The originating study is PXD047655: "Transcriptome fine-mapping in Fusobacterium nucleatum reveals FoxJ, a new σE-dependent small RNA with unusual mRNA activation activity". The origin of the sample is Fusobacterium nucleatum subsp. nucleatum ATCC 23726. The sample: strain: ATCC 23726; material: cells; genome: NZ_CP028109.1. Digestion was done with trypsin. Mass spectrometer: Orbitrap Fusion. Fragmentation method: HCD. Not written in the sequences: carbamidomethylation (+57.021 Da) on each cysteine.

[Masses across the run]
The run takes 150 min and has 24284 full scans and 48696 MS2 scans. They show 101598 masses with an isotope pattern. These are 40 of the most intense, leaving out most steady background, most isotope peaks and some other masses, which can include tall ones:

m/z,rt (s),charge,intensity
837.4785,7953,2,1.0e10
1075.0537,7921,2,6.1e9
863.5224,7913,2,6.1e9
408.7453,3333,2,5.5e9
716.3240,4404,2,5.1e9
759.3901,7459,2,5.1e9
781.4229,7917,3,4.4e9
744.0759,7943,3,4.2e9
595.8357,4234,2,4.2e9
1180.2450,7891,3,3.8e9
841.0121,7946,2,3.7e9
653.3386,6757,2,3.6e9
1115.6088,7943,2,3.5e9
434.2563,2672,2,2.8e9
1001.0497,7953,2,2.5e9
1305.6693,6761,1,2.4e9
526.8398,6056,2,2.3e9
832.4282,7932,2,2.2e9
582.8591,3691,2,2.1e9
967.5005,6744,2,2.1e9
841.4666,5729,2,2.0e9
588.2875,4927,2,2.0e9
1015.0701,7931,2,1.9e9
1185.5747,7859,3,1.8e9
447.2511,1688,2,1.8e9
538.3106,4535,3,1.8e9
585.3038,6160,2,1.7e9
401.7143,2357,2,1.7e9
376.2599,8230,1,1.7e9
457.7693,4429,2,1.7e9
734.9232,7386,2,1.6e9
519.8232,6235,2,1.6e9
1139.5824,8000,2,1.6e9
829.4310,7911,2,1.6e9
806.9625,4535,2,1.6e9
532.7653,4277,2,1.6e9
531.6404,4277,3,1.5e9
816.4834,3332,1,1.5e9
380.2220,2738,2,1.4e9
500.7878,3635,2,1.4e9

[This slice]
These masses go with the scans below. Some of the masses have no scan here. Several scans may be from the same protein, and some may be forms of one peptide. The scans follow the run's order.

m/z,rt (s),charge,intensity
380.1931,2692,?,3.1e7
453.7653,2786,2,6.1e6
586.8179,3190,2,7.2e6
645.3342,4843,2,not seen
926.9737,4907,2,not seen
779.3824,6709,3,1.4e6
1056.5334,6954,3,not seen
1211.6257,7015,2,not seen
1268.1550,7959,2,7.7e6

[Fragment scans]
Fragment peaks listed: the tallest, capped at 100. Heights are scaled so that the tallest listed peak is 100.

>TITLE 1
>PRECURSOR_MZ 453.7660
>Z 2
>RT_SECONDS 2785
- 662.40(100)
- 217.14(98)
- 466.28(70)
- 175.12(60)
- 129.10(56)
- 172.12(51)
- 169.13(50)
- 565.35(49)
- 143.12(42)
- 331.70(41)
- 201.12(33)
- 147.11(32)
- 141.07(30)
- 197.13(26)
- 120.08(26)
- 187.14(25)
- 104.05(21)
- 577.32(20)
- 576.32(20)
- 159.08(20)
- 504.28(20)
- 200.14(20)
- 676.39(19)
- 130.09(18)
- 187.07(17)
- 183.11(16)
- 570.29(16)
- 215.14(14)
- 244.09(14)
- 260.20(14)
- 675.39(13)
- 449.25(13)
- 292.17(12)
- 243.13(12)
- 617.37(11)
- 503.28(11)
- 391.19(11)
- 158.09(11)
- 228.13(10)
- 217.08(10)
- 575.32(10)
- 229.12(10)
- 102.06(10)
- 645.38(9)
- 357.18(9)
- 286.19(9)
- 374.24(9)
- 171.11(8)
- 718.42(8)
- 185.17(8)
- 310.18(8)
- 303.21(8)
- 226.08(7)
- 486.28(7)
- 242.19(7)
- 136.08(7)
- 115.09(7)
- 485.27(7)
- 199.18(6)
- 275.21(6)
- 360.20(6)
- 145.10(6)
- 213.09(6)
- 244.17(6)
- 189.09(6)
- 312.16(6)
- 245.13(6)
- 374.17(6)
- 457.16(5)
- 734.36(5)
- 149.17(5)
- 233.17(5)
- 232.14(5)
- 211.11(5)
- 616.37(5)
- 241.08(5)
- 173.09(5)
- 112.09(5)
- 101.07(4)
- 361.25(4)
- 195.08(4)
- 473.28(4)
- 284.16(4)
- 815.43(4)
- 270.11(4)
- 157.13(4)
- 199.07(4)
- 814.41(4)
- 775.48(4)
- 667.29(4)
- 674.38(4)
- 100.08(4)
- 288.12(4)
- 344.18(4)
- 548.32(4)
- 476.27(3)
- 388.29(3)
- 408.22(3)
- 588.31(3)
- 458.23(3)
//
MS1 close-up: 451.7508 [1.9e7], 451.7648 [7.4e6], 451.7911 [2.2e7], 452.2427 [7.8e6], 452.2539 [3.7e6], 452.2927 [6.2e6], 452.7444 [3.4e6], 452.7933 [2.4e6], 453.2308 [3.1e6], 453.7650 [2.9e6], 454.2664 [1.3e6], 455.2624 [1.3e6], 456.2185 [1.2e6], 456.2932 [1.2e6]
Ion assignments: 175.12 is y1 +R, 303.21 is y2 +K, 466.28 is y3 +Y, 565.35 is y4 +V, 662.40 is y5 +P, 331.70 is y5++, 775.48 is y6 +L, 245.13 is b2 +ML, 158.09 is y1-NH3, 286.19 is y2-NH3, 449.25 is y3-NH3, 548.32 is y4-NH3, 645.38 is y5-NH3, 217.14 is a2, 104.05 is M immonium, 112.09 is R-NH3 immonium, 136.08 is Y immonium
Best match: MLPVYKR - 99%
Protein: Uncharacterized protein (HMPREF0397_1602, D5REG7)

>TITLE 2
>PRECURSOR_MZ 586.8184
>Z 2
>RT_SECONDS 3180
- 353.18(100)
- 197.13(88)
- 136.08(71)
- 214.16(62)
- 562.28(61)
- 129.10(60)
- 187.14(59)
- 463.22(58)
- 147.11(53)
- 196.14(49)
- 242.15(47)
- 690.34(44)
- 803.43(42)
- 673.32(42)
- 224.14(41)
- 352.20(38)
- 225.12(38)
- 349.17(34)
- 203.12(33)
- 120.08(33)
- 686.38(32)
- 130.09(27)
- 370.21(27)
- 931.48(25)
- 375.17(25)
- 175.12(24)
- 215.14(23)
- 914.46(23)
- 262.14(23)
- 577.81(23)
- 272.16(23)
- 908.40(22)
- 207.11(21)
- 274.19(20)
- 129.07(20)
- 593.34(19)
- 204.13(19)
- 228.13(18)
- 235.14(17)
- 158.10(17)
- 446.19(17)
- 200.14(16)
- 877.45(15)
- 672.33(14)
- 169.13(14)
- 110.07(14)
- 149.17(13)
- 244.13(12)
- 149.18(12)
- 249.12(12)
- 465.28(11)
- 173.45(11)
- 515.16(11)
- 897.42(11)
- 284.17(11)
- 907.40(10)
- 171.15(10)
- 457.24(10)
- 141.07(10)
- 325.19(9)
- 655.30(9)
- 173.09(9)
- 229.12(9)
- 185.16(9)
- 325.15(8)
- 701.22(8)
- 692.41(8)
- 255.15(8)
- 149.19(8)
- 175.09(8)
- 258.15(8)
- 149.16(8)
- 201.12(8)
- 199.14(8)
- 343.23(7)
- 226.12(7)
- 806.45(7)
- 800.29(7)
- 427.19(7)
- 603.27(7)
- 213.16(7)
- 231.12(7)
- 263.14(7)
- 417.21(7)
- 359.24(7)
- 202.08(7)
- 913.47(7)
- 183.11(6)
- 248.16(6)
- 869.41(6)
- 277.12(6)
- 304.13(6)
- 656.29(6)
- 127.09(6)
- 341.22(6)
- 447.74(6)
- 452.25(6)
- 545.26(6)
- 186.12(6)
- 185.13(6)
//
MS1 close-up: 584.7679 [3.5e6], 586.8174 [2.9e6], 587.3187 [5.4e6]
Ion assignments: 147.11 is y1 +K, 262.14 is y2 +D, 349.17 is y3 +S, 463.22 is y4 +N, 562.28 is y5 +V, 690.34 is y6 +Q, 803.43 is y7 +I, 931.48 is y8 +Q, 242.15 is b2 +QL, 370.21 is b3 +Q, 129.10 is y1-H2O, 130.09 is y1-NH3, 244.13 is y2-H2O, 446.19 is y4-NH3, 545.26 is y5-NH3, 672.33 is y6-H2O, 673.32 is y6-NH3, 913.47 is y8-H2O, 914.46 is y8-NH3, 457.24 is y8-H2O++, 224.14 is b2-H2O, 225.12 is b2-NH3, 352.20 is b3-H2O, 353.18 is b3-NH3, 465.28 is b4-H2O, 593.34 is b5-H2O, 692.41 is b6-H2O, 806.45 is b7-H2O, 214.16 is a2, 577.81 is prec-H2O++, 200.14 is int QV-CO, 202.08 is int NS, 228.13 is int QV, 341.22 is int IQV
Best match: QLQIQVNSDK - 99%
Protein: RND transporter, HAE1/HME family, permease protein (HMPREF0397_1742, D5REV7)

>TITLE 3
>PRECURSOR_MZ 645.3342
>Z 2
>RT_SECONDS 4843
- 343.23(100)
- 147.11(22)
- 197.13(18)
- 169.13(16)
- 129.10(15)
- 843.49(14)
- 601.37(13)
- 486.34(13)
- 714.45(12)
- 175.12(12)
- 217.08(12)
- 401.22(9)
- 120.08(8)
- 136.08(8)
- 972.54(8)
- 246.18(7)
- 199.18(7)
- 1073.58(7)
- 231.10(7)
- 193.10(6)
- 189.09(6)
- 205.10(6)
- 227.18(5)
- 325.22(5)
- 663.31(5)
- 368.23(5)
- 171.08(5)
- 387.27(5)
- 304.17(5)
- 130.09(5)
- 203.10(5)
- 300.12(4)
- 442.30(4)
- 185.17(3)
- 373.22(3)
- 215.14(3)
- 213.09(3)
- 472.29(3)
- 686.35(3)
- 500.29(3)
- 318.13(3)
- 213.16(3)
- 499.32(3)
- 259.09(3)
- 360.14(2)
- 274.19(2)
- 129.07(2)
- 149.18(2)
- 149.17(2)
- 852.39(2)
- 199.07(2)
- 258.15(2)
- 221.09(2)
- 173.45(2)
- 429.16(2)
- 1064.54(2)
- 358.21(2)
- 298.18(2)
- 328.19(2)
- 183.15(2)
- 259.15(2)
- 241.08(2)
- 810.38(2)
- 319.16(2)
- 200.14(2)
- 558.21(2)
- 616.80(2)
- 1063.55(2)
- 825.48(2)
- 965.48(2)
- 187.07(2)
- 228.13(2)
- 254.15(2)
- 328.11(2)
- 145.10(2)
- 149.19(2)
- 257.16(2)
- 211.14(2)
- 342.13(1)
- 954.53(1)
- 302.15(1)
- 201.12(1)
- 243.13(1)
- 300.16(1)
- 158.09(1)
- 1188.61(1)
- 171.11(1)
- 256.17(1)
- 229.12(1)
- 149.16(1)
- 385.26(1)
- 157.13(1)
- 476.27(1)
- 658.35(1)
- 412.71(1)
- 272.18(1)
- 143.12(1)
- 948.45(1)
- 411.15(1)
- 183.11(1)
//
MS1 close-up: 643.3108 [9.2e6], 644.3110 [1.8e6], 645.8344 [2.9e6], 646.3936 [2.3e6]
Ion assignments: 175.12 is y1 +R, 274.19 is y2 +V, 387.27 is y3 +L, 486.34 is y4 +V, 601.37 is y5 +D, 714.45 is y6 +I, 843.49 is y7 +E, 972.54 is y8 +E, 1073.58 is y9 +T, 1188.61 is y10 +D, 217.08 is b2 +TD, 318.13 is b3 +T, 158.09 is y1-NH3, 257.16 is y2-NH3, 825.48 is y7-H2O, 954.53 is y8-H2O, 199.07 is b2-H2O, 300.12 is b3-H2O, 429.16 is b4-H2O, 558.21 is b5-H2O, 189.09 is a2, 328.19 is int IDV, 342.13 is int TEE-H2O, 360.14 is int TEE
Best match: TDTEEIDVLVR - 99%
Protein: RND transporter, HAE1/HME family, permease protein (HMPREF0397_1742, D5REV7)

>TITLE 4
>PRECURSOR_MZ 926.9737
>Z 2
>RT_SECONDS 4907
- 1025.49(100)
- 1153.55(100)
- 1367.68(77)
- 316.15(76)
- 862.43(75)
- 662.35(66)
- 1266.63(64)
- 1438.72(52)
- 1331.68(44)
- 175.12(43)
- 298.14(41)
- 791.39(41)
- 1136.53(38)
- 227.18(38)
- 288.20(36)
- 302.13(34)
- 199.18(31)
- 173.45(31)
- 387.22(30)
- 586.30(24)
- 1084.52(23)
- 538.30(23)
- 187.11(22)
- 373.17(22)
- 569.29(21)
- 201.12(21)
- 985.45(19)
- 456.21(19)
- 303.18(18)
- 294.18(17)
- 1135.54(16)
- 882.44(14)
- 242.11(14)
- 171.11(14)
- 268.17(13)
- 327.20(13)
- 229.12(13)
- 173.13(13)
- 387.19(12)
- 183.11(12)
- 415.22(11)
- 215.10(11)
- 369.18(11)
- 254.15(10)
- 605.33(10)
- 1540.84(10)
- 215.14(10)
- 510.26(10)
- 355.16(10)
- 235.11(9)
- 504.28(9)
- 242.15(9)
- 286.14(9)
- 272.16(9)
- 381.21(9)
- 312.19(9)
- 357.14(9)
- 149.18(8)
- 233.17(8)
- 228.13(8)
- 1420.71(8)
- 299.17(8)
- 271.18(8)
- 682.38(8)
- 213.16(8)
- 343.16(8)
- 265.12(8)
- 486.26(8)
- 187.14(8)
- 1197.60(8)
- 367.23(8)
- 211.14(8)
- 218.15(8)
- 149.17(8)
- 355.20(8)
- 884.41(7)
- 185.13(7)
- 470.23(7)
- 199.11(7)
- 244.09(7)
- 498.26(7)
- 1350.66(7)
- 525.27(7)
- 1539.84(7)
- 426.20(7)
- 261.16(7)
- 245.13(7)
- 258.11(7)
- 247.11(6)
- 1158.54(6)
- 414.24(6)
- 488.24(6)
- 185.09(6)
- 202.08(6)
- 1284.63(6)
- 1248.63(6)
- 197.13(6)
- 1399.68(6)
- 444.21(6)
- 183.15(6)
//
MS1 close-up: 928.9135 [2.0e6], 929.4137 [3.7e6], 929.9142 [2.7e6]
Ion assignments: 175.12 is y1 +R, 288.20 is y2 +I, 504.28 is y4 +SE, 605.33 is y5 +T, 662.35 is y6 +G, 791.39 is y7 +E, 862.43 is y8 +A, 1025.49 is y9 +Y, 1153.55 is y10 +Q, 1266.63 is y11 +L, 1367.68 is y12 +T, 1438.72 is y13 +A, 201.12 is b2 +LS, 316.15 is b3 +D, 415.22 is b4 +V, 486.26 is b5 +A, 271.18 is y2-NH3, 1135.54 is y10-H2O, 1136.53 is y10-NH3, 1350.66 is y12-NH3, 1420.71 is y13-H2O, 183.11 is b2-H2O, 298.14 is b3-H2O, 569.29 is b6-H2O, 682.38 is b7-H2O, 173.13 is a2, 387.22 is a4, 171.11 is int VA, 187.11 is int DV-CO, 187.14 is int TL-CO, 197.13 is int TL-H2O, 215.10 is int DV, 215.14 is int TL, 235.11 is int YA, 242.15 is int LQ, 254.15 is int VAT-H2O, 258.11 is int AEG, 272.16 is int VAT, 286.14 is int DVA, 302.13 is int SDV, 373.17 is int SDVA, 387.19 is int DVAT, 414.24 is int ATLQ
Best match: LSDVATLQYAEGTSEIR - 90%
Protein: RND transporter, HAE1/HME family, permease protein (HMPREF0397_1742, D5REV7)

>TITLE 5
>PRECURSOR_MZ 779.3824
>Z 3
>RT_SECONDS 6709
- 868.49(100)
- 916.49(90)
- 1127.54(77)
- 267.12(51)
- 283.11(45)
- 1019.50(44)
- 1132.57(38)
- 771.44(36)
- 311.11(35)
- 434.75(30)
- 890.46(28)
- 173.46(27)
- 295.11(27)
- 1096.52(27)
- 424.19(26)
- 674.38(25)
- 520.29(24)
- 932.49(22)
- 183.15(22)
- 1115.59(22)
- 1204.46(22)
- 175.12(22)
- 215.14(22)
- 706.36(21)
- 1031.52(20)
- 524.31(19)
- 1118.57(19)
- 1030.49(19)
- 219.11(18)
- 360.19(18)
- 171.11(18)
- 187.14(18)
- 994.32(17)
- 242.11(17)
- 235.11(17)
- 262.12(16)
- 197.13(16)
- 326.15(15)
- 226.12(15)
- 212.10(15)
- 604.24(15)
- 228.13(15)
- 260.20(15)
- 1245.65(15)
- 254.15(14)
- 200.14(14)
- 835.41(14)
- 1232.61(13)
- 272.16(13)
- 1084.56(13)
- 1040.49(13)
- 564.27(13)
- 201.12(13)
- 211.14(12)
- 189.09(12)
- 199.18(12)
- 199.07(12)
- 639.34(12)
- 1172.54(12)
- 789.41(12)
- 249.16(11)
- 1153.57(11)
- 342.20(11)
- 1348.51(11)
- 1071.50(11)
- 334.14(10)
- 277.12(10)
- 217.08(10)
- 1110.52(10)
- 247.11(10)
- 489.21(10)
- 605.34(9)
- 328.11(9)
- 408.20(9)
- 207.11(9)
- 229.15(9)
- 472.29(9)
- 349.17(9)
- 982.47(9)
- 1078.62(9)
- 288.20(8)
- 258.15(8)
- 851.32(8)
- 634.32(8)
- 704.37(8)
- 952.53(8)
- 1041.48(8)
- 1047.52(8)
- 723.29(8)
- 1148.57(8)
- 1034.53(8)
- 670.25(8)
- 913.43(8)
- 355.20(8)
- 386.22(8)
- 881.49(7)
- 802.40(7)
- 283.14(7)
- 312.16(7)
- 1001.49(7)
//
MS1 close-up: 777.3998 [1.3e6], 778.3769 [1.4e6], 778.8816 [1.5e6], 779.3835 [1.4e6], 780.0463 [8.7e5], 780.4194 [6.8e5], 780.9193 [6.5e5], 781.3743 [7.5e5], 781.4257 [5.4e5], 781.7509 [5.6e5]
Ion assignments: 260.20 is y2 +LK, 524.31 is y4 +TY, 639.34 is y5 +D, 802.40 is y6 +Y, 1030.49 is y8 +NN, 1127.54 is y9 +P, 564.27 is y9++, 706.36 is b6, 835.41 is b7 +E, 982.47 is b8 +F, 1096.52 is b9 +N, 1110.52 is y9-NH3
Best match: MKFEGIEFNIPNNYDTYLK - 90%
Protein: LICD family protein (HMPREF0397_0425, D5RB40)
Looks chimeric with: M[Oxidation]YLTDPIADMLTR, charge 2, m/z 778.38; its peaks: 175.12 is y1, 311.11 is b2, 424.19 is b3, 520.29 is y4, 916.49 is y8, 1031.52 is y9, 1132.57 is y10, 1245.65 is y11

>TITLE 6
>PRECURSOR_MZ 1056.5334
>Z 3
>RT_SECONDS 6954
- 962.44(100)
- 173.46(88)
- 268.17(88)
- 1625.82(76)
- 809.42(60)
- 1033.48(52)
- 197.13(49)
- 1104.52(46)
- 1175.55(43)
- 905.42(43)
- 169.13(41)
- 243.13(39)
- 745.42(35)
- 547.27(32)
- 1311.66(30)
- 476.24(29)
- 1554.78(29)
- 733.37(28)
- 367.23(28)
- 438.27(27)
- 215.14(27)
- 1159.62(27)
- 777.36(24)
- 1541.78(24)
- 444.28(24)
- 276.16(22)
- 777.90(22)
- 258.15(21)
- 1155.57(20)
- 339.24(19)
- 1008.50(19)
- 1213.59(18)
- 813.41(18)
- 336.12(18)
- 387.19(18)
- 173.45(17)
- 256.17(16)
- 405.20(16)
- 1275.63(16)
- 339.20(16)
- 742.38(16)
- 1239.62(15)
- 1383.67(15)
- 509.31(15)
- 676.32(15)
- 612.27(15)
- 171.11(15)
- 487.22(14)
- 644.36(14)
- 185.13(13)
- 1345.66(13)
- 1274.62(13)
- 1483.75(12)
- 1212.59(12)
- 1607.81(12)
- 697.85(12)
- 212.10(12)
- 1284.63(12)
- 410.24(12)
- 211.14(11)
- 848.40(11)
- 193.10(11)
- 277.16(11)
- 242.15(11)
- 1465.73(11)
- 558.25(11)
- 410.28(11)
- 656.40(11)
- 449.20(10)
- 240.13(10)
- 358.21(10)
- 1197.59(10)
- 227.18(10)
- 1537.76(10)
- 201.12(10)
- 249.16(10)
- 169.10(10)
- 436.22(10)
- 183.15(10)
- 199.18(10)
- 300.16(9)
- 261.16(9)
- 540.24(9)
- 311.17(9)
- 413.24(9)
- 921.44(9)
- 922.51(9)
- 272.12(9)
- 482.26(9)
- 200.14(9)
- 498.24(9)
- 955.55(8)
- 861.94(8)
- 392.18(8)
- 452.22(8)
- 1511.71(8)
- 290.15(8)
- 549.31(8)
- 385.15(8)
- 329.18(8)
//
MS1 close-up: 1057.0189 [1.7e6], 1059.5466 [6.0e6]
Ion assignments: no assignments
Best match: unknown

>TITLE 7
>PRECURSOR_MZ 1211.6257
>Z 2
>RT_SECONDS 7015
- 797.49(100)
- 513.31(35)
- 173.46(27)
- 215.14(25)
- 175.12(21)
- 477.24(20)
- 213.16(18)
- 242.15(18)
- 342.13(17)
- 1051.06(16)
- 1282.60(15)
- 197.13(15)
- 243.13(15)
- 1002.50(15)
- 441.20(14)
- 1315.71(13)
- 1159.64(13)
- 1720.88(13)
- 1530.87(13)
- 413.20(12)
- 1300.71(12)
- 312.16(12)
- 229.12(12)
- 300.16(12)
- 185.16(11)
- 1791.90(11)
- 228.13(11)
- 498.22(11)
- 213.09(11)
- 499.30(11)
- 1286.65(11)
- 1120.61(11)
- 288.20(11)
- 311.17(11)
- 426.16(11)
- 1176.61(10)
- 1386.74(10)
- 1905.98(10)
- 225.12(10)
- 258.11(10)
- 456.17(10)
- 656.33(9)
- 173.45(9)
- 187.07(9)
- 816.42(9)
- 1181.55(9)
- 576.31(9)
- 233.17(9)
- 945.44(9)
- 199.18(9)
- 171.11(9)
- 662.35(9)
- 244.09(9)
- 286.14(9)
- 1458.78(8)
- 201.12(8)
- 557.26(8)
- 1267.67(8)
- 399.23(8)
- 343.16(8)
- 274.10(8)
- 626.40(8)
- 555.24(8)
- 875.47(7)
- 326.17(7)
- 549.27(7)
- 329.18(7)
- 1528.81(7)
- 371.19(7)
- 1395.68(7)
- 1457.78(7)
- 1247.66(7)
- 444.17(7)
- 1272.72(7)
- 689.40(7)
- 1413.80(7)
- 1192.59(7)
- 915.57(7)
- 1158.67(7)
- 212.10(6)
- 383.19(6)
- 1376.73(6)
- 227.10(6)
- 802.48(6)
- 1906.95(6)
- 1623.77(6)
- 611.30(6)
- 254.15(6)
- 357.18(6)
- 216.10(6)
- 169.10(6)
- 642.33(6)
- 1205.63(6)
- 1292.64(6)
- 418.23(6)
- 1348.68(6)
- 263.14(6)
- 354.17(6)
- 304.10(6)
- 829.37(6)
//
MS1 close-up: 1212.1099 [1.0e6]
Ion assignments: 175.12 is y1 +R, 288.20 is y2 +L, 797.49 is y7, 1300.71 is y12, 1413.80 is y13 +I, 242.15 is b2 +LQ, 329.18 is b3 +S, 225.12 is b2-NH3, 311.17 is b3-H2O, 312.16 is b3-NH3
Best match: LQSYNGMVDISSTLDPGIIELR picked at isotope +1 - 85%; else LQSYN[Deamidated]GMVDISSTLDPGIIELR - 5%
Protein: RND transporter, HAE1/HME family, permease protein (HMPREF0397_1742, D5REV7)

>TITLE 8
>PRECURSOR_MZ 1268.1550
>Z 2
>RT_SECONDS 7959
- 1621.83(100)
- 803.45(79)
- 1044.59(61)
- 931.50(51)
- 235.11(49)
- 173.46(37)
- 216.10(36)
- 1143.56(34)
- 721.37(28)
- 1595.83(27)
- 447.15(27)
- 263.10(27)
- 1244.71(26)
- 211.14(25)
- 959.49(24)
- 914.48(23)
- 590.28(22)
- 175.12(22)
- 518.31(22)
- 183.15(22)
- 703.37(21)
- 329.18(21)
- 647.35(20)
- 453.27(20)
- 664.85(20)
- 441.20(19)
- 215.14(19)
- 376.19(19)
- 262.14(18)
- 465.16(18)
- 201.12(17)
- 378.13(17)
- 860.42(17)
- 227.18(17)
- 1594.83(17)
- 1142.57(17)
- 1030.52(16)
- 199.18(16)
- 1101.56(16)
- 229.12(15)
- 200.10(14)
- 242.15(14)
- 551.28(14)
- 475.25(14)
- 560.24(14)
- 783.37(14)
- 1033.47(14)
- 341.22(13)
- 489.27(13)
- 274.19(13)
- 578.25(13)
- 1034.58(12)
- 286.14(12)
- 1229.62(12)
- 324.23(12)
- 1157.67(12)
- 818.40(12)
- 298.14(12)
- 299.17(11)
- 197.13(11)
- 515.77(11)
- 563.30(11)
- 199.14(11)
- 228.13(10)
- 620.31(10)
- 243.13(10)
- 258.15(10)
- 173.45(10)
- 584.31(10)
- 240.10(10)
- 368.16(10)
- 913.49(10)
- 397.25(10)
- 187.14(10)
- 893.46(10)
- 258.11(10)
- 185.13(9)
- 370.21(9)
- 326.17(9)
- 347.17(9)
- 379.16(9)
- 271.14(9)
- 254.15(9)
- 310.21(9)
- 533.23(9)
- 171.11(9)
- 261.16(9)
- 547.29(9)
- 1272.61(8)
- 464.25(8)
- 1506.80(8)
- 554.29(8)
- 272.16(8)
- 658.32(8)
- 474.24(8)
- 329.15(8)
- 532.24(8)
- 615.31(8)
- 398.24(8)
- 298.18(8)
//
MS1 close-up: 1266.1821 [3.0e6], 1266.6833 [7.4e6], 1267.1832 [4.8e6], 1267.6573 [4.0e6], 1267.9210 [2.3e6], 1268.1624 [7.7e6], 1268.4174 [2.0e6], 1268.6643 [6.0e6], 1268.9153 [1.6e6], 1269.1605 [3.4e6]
Ion assignments: 262.14 is y2 +DK, 376.19 is y4 +GG, 489.27 is y5 +L, 620.31 is y6 +M, 783.37 is y7 +Y, 1033.47 is y9 +SY, 185.13 is b2 +IA, 272.16 is b3 +S, 254.15 is b3-H2O, 474.24 is b5-H2O
Best match: IASYGISPTVVAQTISYYMLGGDK picked at isotope +1 - 85%
Protein: RND transporter, HAE1/HME family, permease protein (HMPREF0397_1742, D5REV7)

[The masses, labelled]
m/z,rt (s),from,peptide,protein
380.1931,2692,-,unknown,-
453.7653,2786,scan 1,MLPVYKR,Uncharacterized protein (D5REG7)
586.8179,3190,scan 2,QLQIQVNSDK,"RND transporter, HAE1/HME family, permease protein (D5REV7)"
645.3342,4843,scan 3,TDTEEIDVLVR,"RND transporter, HAE1/HME family, permease protein (D5REV7)"
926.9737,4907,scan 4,LSDVATLQYAEGTSEIR,"RND transporter, HAE1/HME family, permease protein (D5REV7)"
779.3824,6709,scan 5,MKFEGIEFNIPNNYDTYLK,LICD family protein (D5RB40)
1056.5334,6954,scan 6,unknown,-
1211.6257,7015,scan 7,LQSYNGMVDISSTLDPGIIELR picked at isotope +1,"RND transporter, HAE1/HME family, permease protein (D5REV7)"
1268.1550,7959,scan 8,IASYGISPTVVAQTISYYMLGGDK picked at isotope +1,"RND transporter, HAE1/HME family, permease protein (D5REV7)"

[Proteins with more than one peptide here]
- Scans 2, 3, 4, 7 and 8: 5 peptides of RND transporter, HAE1/HME family, permease protein (HMPREF0397_1742, D5REV7). These scans cover residues 182-191, 671-692, 700-723, 731-741 and 768-784 of its 1020 residues.